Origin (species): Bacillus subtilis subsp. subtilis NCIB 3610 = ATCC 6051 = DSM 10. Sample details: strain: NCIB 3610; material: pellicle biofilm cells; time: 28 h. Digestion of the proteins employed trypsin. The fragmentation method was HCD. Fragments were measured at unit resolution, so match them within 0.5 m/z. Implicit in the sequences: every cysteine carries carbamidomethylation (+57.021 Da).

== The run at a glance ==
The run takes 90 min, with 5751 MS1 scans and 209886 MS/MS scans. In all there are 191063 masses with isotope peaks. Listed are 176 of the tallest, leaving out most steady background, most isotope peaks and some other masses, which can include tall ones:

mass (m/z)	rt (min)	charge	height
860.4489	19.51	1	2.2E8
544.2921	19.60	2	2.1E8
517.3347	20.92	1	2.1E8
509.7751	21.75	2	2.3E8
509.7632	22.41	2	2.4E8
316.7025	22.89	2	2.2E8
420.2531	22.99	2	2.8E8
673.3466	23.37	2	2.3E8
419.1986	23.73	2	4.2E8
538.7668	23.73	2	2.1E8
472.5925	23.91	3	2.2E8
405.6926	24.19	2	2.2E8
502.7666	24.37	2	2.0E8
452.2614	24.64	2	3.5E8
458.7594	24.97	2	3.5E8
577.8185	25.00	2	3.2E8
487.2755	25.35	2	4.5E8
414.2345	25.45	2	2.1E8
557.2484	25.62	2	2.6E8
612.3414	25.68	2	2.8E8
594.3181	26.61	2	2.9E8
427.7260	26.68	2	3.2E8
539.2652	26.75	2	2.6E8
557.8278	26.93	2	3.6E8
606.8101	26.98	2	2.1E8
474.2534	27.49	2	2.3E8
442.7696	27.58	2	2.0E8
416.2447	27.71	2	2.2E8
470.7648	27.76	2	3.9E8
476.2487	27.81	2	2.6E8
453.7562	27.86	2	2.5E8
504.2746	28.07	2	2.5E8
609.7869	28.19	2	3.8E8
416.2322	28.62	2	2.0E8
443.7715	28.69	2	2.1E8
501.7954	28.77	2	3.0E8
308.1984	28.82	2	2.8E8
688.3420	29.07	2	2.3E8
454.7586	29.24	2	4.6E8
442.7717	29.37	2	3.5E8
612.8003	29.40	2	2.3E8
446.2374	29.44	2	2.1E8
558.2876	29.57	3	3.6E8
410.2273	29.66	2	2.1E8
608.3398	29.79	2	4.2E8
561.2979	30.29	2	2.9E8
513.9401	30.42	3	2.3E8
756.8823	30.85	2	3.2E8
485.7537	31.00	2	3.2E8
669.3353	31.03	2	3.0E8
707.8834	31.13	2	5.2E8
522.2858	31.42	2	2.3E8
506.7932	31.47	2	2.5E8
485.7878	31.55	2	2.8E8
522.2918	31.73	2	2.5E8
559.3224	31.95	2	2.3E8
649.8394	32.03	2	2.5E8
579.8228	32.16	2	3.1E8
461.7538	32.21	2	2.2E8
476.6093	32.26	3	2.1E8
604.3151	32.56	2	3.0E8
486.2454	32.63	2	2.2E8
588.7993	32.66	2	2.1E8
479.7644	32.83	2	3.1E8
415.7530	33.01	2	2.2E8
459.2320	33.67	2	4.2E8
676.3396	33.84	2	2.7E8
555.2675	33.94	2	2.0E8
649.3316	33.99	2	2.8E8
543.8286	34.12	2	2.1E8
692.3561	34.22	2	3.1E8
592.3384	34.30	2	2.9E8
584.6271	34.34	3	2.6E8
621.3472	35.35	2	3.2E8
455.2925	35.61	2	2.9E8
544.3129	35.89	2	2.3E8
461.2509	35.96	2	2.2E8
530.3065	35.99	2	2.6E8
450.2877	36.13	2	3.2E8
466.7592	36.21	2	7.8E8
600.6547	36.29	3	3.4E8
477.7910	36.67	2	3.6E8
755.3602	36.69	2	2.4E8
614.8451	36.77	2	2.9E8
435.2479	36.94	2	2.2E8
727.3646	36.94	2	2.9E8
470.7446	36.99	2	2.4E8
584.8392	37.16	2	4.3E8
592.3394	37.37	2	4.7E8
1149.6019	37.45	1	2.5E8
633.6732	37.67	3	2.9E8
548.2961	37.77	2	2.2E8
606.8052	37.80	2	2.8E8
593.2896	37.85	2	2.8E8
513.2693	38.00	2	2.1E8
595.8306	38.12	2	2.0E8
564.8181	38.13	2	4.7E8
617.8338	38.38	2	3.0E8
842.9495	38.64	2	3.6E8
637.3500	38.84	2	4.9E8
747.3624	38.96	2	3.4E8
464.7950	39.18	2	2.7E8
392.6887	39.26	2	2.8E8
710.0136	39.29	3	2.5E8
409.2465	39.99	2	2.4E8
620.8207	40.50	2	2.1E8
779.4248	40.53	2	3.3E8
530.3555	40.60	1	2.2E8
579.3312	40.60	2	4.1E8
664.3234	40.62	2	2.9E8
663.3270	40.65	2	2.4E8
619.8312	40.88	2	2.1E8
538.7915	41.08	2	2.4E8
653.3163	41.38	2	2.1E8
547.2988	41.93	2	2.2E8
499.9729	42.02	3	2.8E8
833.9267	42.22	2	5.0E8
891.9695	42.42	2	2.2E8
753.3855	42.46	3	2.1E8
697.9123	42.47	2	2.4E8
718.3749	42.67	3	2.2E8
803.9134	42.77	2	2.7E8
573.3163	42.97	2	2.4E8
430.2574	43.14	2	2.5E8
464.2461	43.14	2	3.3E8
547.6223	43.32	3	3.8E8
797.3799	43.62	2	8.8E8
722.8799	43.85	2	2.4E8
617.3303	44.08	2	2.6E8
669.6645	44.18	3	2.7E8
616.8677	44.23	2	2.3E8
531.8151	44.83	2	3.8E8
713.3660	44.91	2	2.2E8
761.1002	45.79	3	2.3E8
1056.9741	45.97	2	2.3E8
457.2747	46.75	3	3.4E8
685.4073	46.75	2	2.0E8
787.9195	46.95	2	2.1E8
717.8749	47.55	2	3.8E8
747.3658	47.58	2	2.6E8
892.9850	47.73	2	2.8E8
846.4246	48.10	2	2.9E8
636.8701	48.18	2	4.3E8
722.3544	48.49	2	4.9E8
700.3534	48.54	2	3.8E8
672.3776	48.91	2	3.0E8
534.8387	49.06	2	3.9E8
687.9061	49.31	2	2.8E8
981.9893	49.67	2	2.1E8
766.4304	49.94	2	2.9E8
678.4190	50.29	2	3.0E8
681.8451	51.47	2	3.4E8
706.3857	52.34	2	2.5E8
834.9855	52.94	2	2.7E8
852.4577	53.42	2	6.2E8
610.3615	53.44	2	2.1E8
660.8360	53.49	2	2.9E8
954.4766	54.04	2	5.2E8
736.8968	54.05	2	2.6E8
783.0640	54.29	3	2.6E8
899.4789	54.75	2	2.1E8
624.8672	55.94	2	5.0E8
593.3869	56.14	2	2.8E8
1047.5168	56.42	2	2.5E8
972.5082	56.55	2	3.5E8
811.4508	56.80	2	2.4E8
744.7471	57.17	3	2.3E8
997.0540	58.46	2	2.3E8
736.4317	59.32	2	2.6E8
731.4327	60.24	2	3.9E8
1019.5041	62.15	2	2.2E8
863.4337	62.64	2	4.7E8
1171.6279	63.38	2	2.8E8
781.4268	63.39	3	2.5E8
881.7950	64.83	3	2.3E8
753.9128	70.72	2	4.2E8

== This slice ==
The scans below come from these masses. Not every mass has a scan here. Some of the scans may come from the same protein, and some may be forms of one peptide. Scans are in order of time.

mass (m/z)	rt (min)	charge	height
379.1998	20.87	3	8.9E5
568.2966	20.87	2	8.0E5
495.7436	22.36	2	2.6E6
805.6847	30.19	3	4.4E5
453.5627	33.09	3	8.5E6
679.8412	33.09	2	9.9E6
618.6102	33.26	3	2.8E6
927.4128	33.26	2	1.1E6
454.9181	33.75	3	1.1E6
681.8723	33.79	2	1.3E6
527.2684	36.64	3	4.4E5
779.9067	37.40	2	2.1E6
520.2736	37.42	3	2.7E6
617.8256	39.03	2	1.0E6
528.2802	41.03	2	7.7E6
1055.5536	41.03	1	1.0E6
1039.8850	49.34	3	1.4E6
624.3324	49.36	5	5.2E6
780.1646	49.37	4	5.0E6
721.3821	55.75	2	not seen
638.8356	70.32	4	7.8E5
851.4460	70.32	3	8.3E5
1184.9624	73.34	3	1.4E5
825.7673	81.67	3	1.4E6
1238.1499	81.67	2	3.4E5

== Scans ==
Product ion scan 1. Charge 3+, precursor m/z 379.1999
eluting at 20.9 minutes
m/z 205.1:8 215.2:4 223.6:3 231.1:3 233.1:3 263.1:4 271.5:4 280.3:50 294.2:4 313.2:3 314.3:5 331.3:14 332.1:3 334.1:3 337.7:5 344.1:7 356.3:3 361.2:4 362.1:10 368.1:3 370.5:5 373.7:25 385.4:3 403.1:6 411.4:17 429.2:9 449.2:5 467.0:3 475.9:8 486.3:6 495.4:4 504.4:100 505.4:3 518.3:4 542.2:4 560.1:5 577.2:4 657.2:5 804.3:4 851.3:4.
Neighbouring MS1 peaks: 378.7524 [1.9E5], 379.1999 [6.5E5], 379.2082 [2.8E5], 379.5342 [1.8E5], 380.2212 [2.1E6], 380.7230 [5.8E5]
Annotation: 331.3: y2+, 280.3: y4++, 337.7: y5++, 411.4: y6++, 475.9: y7++, 504.4: y8++, 577.2: b5+, 313.2: y2-H2O+, 429.2: y3-NH3+
Peptide candidates:
  KGEFDIDRR (prob. 0.99)

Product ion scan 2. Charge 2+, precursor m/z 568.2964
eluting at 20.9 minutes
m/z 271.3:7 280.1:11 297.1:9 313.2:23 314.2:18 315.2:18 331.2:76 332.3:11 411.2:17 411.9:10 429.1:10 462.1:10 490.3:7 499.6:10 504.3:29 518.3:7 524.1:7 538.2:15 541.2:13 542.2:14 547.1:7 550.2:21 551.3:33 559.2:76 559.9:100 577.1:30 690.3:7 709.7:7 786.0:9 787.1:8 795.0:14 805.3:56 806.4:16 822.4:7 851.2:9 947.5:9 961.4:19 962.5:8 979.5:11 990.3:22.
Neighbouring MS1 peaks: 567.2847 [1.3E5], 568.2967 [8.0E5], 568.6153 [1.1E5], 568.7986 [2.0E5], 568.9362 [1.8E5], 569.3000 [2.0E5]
Same neutral mass as scan 1, in a different charge state and at about the same time. Shared peaks include that scan's b5+, y2+, y6++ and y8++.
Annotation: 331.2: y2+, 411.2: y6++, 504.3: y8++, 462.1: b4+, 577.1: b5+, 690.3: b6+, 805.3: b7+, 961.4: b8+, 313.2: y2-H2O+, 429.1: y3-NH3+, 541.2: y4-H2O+, 542.2: y4-NH3+, 271.3: y4-H2O++, 297.1: b3-H2O+, 280.1: y4++ or b5-H2O++, 806.4: b7+ M+1, 962.5: b8+ M+1
Peptide candidates:
  KGEFDIDRR (prob. 0.99)

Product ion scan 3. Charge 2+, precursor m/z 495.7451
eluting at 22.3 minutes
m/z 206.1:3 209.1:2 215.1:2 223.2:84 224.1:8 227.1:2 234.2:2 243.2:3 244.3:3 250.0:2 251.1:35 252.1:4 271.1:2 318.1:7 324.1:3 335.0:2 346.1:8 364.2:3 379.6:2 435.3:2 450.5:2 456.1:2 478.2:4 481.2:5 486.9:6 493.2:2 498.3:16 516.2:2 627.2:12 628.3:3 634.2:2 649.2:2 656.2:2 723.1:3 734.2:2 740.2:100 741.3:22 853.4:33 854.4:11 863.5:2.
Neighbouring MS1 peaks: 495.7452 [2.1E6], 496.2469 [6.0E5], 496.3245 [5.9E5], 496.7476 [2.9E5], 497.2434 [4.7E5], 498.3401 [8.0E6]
Annotation: 335.0: y2+, 498.3: y3+, 627.2: y4+, 740.2: y5+, 853.4: y6+, 251.1: b2+, 364.2: b3+, 493.2: b4+, 318.1: y2-NH3+, 481.2: y3-NH3+, 346.1: b3-H2O+, 223.2: a2+, 741.3: y5+ M+1, 854.4: y6+ M+1
Peptide candidates:
  HILEYCR (prob. 0.99)

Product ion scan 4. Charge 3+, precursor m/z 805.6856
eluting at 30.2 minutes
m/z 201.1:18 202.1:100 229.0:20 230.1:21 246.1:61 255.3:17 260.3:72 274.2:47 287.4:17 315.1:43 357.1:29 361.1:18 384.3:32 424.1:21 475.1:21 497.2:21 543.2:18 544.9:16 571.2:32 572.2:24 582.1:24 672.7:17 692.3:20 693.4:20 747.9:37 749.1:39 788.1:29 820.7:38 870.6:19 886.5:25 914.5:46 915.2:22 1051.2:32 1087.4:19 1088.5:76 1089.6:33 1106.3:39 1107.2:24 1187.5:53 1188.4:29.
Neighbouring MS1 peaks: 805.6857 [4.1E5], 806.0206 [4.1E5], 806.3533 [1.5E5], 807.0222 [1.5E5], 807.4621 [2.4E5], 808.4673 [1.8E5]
Annotation: 692.3: y6+, 749.1: y7+, 886.5: y8+, 1106.3: y10+, 820.7: y16++, 870.6: y17++, 914.5: y18++, 1051.2: y20++, 202.1: b2+, 315.1: b3+, 475.1: b4+, 361.1: y3-H2O+, 571.2: b5-NH3+, 1107.2: y10+ M+1
Peptide candidates:
  SNICISTGSACSAGYHGPSETMK (prob. 0.99)

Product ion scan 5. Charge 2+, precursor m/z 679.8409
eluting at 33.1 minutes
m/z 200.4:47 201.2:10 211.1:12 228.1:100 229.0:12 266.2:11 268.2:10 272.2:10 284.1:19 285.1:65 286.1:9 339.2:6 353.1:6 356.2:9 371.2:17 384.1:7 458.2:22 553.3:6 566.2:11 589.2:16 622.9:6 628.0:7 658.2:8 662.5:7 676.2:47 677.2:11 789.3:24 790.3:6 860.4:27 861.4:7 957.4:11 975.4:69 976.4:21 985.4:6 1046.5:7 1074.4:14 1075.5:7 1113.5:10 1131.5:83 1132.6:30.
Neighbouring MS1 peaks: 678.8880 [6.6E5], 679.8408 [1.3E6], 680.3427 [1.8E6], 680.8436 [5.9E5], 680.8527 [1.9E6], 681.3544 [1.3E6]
Annotation: 284.1: y2+, 371.2: y3+, 458.2: y4+, 589.2: y5+, 676.2: y6+, 789.3: y7+, 860.4: y8+, 975.4: y9+, 1074.4: y10+, 1131.5: y11+, 566.2: y11++, 622.9: y12++, 228.1: b2+, 285.1: b3+, 384.1: b4+, 1075.5: b11+, 266.2: y2-H2O+, 353.1: y3-H2O+, 658.2: y6-H2O+, 957.4: y9-H2O+, 1113.5: y11-H2O+, 211.1: b2-NH3+, 268.2: b3-NH3+, 553.3: b6-NH3+, 356.2: a4+, 677.2: y6+ M+1, 790.3: y7+ M+1, 861.4: y8+ M+1, 976.4: y9+ M+1, 1132.6: y11+ M+1
Peptide candidates:
  NLGVDALSMSSHK (prob. 0.99)

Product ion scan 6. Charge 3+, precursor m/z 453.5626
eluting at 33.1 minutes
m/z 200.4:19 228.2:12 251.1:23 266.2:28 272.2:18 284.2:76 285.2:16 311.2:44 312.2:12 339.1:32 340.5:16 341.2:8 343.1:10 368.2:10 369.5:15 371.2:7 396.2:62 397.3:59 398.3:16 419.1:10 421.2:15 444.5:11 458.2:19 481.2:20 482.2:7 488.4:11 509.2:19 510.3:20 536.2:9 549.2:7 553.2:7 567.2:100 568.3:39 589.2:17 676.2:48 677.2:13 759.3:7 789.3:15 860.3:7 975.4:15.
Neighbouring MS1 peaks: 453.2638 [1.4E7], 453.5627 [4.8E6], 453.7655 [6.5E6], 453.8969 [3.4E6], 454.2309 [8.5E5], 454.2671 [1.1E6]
The same neutral mass as scan 5, in a different charge state and at about the same time. Recurring here: scan 5's y2+, y3+, y4+, y5+, y6+, y7+, y8+ and y9+.
Annotation: 284.2: y2+, 371.2: y3+, 458.2: y4+, 589.2: y5+, 676.2: y6+, 339.1: y6++, 789.3: y7+, 860.3: y8+, 975.4: y9+, 488.4: y9++, 228.2: b2+, 266.2: y2-H2O+, 481.2: b5-H2O+, 553.2: b6-NH3+, 677.2: y6+ M+1
Peptide candidates:
  NLGVDALSMSSHK (prob. 0.99)

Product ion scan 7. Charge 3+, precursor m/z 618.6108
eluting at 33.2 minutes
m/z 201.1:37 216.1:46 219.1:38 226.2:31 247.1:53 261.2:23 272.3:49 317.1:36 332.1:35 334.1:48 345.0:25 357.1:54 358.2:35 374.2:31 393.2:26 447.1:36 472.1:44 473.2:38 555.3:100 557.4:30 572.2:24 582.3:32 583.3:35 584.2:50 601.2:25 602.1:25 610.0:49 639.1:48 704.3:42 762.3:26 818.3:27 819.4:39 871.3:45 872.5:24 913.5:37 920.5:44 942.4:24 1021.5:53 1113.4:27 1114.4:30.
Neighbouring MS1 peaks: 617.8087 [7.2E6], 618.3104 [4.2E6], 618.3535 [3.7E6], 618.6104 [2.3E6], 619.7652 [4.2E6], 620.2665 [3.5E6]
Annotation: 261.2: y3+, 584.2: y6+, 393.2: y8++, 942.4: y10+, 472.1: y10++, 1113.4: y12+, 557.4: y12++, 639.1: y13++, 201.1: b2+, 818.3: y16-H2O++, 332.1: y4+ or b3+, 447.1: y5+ or b4+, 704.3: b13++ or y14++, 871.3: y9+ or y17++
Peptide candidates:
  LSMDMYGNASSLHDAGGK (prob. 0.99)

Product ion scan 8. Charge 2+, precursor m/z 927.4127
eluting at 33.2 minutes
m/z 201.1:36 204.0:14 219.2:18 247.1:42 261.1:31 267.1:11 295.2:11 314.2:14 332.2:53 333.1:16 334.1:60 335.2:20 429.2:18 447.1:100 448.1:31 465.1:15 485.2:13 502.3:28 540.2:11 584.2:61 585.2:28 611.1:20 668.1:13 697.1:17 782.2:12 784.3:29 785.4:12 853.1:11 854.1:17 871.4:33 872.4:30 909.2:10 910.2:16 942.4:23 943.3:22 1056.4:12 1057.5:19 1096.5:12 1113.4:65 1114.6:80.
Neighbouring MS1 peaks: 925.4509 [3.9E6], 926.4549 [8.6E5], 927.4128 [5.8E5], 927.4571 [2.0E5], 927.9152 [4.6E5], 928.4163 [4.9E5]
The same neutral mass as scan 7, at another charge and at about the same time. Recurring here: scan 7's b2+, y3+, y6+, y10+ and y12+.
Annotation: 204.0: y2+, 261.1: y3+, 332.2: y4+, 584.2: y6+, 784.3: y8+, 871.4: y9+, 942.4: y10+, 1056.4: y11+, 1113.4: y12+, 201.1: b2+, 1096.5: y12-NH3+, 314.2: y4-H2O+ or b3-H2O+, 429.2: y5-H2O+ or b4-H2O+, 447.1: y5+ or b4+, 585.2: y6+ M+1, 785.4: y8+ M+1
Peptide candidates:
  LSMDMYGNASSLHDAGGK (prob. 0.99)

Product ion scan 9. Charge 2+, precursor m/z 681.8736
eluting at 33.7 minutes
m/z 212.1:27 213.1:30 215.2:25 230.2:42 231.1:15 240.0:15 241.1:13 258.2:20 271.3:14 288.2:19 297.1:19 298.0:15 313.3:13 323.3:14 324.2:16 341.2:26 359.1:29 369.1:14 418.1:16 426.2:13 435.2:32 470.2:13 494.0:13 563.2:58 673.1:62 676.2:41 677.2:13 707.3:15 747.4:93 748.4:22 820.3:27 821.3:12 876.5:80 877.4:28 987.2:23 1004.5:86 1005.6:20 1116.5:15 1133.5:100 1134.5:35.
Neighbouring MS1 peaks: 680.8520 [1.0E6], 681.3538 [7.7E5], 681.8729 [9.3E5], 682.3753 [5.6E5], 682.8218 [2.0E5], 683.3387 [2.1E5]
Annotation: 288.2: y2+, 435.2: y3+, 563.2: y4+, 676.2: y5+, 747.4: y6+, 876.5: y7+, 1004.5: y8+, 1133.5: y9+, 230.2: b2+, 359.1: b3+, 418.1: y3-NH3+, 1116.5: y9-NH3+, 212.1: b2-H2O+, 213.1: b2-NH3+, 341.2: b3-H2O+, 470.2: b4-NH3+, 673.1: prec-H2O++, 677.2: y5+ M+1, 748.4: y6+ M+1, 877.4: y7+ M+1, 1005.6: y8+ M+1, 1134.5: y9+ M+1
Peptide candidates:
  KTEQEALQFIR (prob. 0.99)

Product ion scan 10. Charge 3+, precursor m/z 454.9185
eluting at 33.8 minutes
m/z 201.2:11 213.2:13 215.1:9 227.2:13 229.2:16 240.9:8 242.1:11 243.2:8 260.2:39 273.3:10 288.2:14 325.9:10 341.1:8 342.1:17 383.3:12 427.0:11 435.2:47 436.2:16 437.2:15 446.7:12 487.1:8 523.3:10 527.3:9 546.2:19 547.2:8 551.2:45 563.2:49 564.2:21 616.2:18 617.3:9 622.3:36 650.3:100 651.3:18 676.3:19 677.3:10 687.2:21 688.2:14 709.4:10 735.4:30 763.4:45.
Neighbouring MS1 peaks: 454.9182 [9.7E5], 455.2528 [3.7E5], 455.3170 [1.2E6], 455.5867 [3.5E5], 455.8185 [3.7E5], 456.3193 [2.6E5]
The same neutral mass as scan 9, at another charge and at about the same time. The peaks in common include scan 9's y2+, y3+, y4+ and y5+.
Annotation: 288.2: y2+, 435.2: y3+, 563.2: y4+, 676.3: y5+, 487.1: b4+, 616.2: b5+, 687.2: b6+, 546.2: y4-NH3+, 341.1: b3-H2O+, 436.2: y3+ M+1, 547.2: y4-NH3+ M+1, 564.2: y4+ M+1, 617.3: b5+ M+1, 677.3: y5+ M+1
Peptide candidates:
  KTEQEALQFIR (prob. 0.99)

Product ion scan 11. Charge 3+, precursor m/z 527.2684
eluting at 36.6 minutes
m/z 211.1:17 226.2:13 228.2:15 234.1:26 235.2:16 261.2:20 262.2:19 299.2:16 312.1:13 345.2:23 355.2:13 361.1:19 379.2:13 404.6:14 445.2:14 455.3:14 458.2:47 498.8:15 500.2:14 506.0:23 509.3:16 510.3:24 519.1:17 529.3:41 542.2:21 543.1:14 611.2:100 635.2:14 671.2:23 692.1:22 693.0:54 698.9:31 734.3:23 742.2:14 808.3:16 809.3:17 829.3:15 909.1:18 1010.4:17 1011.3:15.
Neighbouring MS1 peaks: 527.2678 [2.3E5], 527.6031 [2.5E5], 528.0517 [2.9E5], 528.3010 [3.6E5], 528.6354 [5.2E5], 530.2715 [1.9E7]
Annotation: 379.2: y3+, 542.2: y4+, 671.2: y5+, 808.3: y6+, 404.6: y6++, 1010.4: y8+, 506.0: y8++, 611.2: y10++, 692.1: y11++, 742.2: y12++, 361.1: y3-H2O+, 455.3: y7++ or b8++
Peptide candidates:
  PVYPLTTHEYGFR (prob. 0.99)

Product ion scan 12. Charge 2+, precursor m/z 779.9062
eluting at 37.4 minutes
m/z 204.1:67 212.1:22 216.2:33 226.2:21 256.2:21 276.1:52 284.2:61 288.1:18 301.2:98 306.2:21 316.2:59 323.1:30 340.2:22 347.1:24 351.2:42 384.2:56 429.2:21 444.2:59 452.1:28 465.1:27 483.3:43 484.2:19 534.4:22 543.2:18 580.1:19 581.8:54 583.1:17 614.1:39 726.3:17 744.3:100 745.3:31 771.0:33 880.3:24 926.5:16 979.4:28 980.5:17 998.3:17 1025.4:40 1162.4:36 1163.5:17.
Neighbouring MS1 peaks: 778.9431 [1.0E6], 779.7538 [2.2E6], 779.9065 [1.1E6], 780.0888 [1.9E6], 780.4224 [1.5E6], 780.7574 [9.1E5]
Annotation: 204.1: y2+, 351.2: y3+, 452.1: y4+, 580.1: y5+, 1025.4: y9+, 1162.4: y10+, 581.8: y10++, 284.2: b3+, 534.4: b5+, 880.3: b8+, 979.4: b9+, 256.2: a3+, 771.0: prec-H2O++, 980.5: b9+ M+1, 1163.5: y10+ M+1
Peptide candidates:
  GILLHCDAVQTFGK (prob. 0.99)

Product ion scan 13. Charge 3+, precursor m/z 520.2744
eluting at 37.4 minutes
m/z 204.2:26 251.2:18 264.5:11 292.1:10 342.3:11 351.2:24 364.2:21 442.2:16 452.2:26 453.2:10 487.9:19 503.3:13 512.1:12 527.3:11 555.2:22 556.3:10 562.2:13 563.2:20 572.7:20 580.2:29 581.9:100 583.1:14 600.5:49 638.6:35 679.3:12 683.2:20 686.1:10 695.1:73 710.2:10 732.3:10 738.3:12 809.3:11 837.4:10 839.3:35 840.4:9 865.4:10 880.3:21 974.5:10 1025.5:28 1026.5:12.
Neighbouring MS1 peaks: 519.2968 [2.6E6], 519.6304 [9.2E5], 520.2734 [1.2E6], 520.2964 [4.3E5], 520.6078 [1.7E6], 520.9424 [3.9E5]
Same neutral mass as scan 12, in a different charge state and at about the same time. Shared peaks include that scan's b8+, y2+, y3+, y4+, y5+, y9+ and y10++.
Annotation: 204.2: y2+, 351.2: y3+, 452.2: y4+, 580.2: y5+, 679.3: y6+, 865.4: y8+, 1025.5: y9+, 581.9: y10++, 638.6: y11++, 695.1: y12++, 809.3: b7+, 880.3: b8+, 562.2: y5-H2O+, 563.2: y5-NH3+, 572.7: y10-H2O++, 453.2: y4+ M+1, 1026.5: y9+ M+1
Peptide candidates:
  GILLHCDAVQTFGK (prob. 0.99)

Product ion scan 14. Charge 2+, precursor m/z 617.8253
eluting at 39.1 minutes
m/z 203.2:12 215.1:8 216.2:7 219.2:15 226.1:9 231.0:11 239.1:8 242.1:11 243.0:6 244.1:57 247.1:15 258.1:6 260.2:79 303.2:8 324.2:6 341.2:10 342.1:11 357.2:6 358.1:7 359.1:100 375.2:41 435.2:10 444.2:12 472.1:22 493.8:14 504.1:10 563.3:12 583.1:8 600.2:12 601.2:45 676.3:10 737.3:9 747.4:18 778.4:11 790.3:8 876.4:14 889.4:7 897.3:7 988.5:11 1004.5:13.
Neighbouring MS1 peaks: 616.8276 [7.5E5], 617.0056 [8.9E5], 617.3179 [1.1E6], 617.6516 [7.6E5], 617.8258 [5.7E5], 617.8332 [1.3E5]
Compared with scan 9, this peptide measures about 128.10 Da lighter. Recurring here: that scan's y3+, y4+, y5+, y6+, y7+ and y8+. Moved by the same mass: that scan's b3+ to 231.0 (b2+ here).
Annotation: 435.2: y3+, 563.3: y4+, 676.3: y5+, 747.4: y6+, 876.4: y7+, 1004.5: y8+, 231.0: b2+, 359.1: b3+, 493.8: y8-H2O++, 341.2: b3-H2O+, 342.1: b3-NH3+, 203.2: a2+
Peptide candidates:
  TEQEALQFIR (prob. 0.99)

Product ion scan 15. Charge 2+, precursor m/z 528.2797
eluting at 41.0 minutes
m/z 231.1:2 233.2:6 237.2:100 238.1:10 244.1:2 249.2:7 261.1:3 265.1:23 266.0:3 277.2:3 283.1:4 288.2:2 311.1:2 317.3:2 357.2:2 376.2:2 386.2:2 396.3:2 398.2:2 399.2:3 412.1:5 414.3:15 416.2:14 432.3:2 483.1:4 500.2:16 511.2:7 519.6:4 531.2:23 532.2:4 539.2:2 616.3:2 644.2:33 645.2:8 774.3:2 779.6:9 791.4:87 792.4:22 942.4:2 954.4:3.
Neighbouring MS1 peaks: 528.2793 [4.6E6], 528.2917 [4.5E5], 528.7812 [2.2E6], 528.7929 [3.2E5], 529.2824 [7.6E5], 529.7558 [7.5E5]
Annotation: 288.2: y2+, 416.2: y3+, 531.2: y4+, 644.2: y5+, 791.4: y6+, 954.4: y7+, 265.1: b2+, 412.1: b3+, 398.2: y3-H2O+, 399.2: y3-NH3+, 237.2: a2+, 532.2: y4+ M+1, 645.2: y5+ M+1, 792.4: y6+ M+1
Peptide candidates:
  TYFLDQIR (prob. 0.99)

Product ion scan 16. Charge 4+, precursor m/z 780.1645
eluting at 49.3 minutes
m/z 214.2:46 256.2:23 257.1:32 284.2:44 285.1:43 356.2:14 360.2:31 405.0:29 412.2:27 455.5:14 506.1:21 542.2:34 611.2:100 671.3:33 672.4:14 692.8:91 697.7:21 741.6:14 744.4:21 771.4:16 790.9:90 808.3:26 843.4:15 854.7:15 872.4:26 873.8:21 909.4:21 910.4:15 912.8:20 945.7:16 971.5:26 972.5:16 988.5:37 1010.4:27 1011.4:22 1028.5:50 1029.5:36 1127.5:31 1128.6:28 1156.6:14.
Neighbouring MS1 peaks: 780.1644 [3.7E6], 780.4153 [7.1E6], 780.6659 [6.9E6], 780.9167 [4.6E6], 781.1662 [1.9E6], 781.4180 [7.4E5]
Against scan 11, the neutral mass is about 1537.85 Da heavier. The peaks in common include that scan's y4+, y5+, y6+, y8+ and y10++.
Annotation: 542.2: y4+, 671.3: y5+, 808.3: y6+, 909.4: y7+, 1010.4: y8+, 611.2: y10++, 692.8: y11++, 854.7: y14++, 214.2: b3+, 1028.5: b10+, 1127.5: b11+, 257.1: a4+, 672.4: y5+ M+1, 910.4: y7+ M+1, 1029.5: b10+ M+1
Peptide candidates:
  GVGAVYIRPDVPWKPVYPLTTHEYGFR (prob. 0.99)

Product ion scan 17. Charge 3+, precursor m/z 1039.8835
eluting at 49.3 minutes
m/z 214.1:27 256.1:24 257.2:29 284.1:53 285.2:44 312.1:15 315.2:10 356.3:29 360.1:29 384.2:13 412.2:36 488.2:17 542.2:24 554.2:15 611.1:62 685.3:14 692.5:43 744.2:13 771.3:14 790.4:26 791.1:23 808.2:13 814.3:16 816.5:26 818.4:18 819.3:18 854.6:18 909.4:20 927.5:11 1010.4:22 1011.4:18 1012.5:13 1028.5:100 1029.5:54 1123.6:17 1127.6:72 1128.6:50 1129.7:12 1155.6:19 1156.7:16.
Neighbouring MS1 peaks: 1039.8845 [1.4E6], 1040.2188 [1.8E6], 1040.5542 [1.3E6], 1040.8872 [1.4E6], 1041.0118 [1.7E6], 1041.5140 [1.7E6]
Same neutral mass as scan 16, in a different charge state and at about the same time. The peaks in common include scan 16's b11+, y4+, y6+, y7+, y8+, y10++, y11++ and y14++.
Annotation: 542.2: y4+, 808.2: y6+, 909.4: y7+, 1010.4: y8+, 1123.6: y9+, 611.1: y10++, 692.5: y11++, 790.4: y13++, 854.6: y14++, 214.1: b3+, 384.2: b5+, 816.5: b8+, 1028.5: b10+, 1127.6: b11+, 818.4: b15++, 1155.6: b21++, 257.2: a4+, 1029.5: b10+ M+1, 1128.6: b11+ M+1
Peptide candidates:
  GVGAVYIRPDVPWKPVYPLTTHEYGFR (prob. 0.99)

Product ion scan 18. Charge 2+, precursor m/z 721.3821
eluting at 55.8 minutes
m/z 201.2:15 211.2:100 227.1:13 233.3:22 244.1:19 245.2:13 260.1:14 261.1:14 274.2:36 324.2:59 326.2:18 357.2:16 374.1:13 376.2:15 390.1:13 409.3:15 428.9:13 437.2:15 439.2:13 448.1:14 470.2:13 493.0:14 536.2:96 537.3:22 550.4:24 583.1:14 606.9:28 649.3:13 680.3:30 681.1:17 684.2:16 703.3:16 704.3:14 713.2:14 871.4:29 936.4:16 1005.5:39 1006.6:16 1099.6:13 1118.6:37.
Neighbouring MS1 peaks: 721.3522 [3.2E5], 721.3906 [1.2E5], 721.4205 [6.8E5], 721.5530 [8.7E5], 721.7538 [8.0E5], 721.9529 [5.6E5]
Annotation: no ion series assigned
Peptide candidates: unidentified

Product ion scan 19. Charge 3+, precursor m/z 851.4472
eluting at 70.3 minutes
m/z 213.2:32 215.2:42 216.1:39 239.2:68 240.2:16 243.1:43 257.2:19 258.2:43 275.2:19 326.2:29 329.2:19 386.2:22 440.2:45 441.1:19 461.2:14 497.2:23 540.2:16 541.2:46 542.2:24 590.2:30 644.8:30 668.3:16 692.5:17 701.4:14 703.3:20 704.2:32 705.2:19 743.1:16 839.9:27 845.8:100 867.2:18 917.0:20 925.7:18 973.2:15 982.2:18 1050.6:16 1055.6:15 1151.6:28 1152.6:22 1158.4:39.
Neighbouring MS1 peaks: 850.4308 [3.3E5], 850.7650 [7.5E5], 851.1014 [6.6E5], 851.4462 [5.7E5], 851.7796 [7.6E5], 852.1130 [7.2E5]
Annotation: 275.2: y2+, 590.2: y4+, 703.3: y5+, 1050.6: y8+, 644.8: y10++, 239.2: b2+, 540.2: b5+, 668.3: b6+, 925.7: b16++, 982.2: b17++, 257.2: y2-H2O+, 386.2: y3-H2O+, 743.1: b13-H2O++, 867.2: b15-H2O++, 973.2: b17-H2O++, 692.5: b12-H2O++ or y11-H2O++, 701.4: b12++ or y11++, 917.0: b16-NH3++ or b16-H2O++, 1151.6: y9+ or b10+, 845.8: prec-H2O+++
Peptide candidates:
  HTTAEQLEQLLHTFTVLWEQK (prob. 0.99)

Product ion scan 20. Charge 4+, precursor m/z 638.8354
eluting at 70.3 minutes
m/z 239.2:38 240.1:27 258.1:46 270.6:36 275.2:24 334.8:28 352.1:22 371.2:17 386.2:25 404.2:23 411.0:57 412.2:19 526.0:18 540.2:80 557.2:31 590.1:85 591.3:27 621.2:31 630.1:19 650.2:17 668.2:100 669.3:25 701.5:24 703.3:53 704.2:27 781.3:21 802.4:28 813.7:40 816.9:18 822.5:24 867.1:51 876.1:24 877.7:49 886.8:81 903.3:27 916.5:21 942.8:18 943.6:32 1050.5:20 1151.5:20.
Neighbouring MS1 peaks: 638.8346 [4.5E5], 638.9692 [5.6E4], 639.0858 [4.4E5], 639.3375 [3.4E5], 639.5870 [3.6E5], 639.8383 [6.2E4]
Same neutral mass as scan 19, at another charge and at about the same time. Shared peaks include scan 19's b2+, b5+, b6+, y2+, y4+, y5+ and y8+.
Annotation: 275.2: y2+, 404.2: y3+, 590.1: y4+, 703.3: y5+, 352.1: y5++, 802.4: y6+, 903.3: y7+, 1050.5: y8+, 526.0: y8++, 886.8: y14++, 942.8: y15++, 239.2: b2+, 411.0: b4+, 540.2: b5+, 270.6: b5++, 668.2: b6+, 334.8: b6++, 781.3: b7+, 876.1: b15++, 386.2: y3-H2O+, 650.2: b6-H2O+, 867.1: b15-H2O++, 916.5: b16-H2O++, 701.5: y11++ or b12++, 1151.5: y9+ or b10+, 412.2: b4+ M+1, 591.3: y4+ M+1, 669.3: b6+ M+1, 704.2: y5+ M+1
Peptide candidates:
  HTTAEQLEQLLHTFTVLWEQK (prob. 0.99)

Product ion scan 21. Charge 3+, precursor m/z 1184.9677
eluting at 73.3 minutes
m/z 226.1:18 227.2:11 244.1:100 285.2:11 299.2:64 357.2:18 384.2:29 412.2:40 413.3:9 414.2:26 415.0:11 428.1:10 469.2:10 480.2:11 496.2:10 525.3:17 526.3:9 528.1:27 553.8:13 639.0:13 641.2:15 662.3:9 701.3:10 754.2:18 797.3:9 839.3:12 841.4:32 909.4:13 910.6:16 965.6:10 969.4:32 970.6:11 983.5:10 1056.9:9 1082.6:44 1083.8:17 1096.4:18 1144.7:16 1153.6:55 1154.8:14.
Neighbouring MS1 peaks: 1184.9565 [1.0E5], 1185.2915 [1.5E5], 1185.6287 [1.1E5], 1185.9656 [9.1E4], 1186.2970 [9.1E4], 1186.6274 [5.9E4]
Annotation: 244.1: y2+, 357.2: y3+, 414.2: y4+, 528.1: y5+, 641.2: y6+, 841.4: y8+, 969.4: y9+, 1082.6: y10+, 1153.6: y11+, 299.2: b3+, 412.2: b4+, 525.3: b5+, 839.3: b9+, 983.5: b11+, 1096.4: b12+, 226.1: y2-H2O+, 909.4: b10-NH3+, 384.2: a4+, 754.2: y7+ or b15++, 413.3: b4+ M+1
Peptide candidates:
  IANIIGGEASGIYFTSGGTESNFLAIQSLLNGLPK (prob. 0.90)

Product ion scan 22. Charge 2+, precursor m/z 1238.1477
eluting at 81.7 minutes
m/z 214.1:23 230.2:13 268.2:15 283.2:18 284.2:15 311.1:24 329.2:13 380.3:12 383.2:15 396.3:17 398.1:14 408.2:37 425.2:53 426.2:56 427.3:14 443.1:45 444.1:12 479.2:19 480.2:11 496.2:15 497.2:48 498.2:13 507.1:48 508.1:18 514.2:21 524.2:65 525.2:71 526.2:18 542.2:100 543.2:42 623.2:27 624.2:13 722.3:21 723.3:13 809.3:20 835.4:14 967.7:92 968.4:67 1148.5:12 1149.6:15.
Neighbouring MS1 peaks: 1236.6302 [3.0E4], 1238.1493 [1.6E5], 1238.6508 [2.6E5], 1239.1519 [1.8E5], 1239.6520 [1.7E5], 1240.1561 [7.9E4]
Annotation: 623.2: y5+, 722.3: y6+, 835.4: y7+, 1148.5: y10+, 967.7: y19++, 230.2: b3+, 329.2: b4+, 443.1: b5+, 542.2: b6+, 809.3: b9+, 311.1: b4-H2O+, 425.2: b5-H2O+, 426.2: b5-NH3+, 524.2: b6-H2O+, 525.2: b6-NH3+, 514.2: a6+, 427.3: b5-NH3+ M+1, 444.1: b5+ M+1, 526.2: b6-NH3+ M+1, 543.2: b6+ M+1, 624.2: y5+ M+1, 723.3: y6+ M+1
Peptide candidates:
  AGTVNVPGIGAFTAAAELIVSEMEK (prob. 0.90)

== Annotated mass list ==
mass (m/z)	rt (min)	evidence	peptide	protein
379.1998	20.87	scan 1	KGEFDIDRR	nifS
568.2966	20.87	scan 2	KGEFDIDRR	nifS
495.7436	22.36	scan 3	HILEYCR	nifS
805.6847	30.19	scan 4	SNICISTGSACSAGYHGPSETMK	nifS
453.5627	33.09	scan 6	NLGVDALSMSSHK	nifS
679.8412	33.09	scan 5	NLGVDALSMSSHK	nifS
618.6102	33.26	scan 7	LSMDMYGNASSLHDAGGK	nifS
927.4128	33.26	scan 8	LSMDMYGNASSLHDAGGK	nifS
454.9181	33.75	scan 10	KTEQEALQFIR	nifS
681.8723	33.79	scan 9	KTEQEALQFIR	nifS
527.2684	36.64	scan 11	PVYPLTTHEYGFR	nifS
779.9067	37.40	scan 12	GILLHCDAVQTFGK	nifS
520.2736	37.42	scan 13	GILLHCDAVQTFGK	nifS
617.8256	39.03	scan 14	TEQEALQFIR	nifS
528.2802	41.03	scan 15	TYFLDQIR	nifS
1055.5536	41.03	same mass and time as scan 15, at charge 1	TYFLDQIR	nifS
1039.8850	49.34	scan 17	GVGAVYIRPDVPWKPVYPLTTHEYGFR	nifS
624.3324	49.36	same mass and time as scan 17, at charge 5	GVGAVYIRPDVPWKPVYPLTTHEYGFR	nifS
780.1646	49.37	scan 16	GVGAVYIRPDVPWKPVYPLTTHEYGFR	nifS
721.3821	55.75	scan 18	unknown	-
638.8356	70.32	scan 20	HTTAEQLEQLLHTFTVLWEQK	nifS
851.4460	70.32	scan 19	HTTAEQLEQLLHTFTVLWEQK	nifS
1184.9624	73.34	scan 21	IANIIGGEASGIYFTSGGTESNFLAIQSLLNGLPK	nifS
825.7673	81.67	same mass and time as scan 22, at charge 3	AGTVNVPGIGAFTAAAELIVSEMEK	nifS
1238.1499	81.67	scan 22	AGTVNVPGIGAFTAAAELIVSEMEK	nifS

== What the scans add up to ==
- Scans 1, 2, 3, 4, 5, 6, 7, 8, 9, 10, 11, 12, 13, 14, 15, 16, 17, 19, 20, 21 and 22: 14 peptides of Putative cysteine desulfurase NifS (nifS, P38033). These scans cover residues 23-40, 43-49, 52-86, 168-181, 188-200, 206-257, 267-274, 315-337, 341-351 and 357-386 of its 395 residues.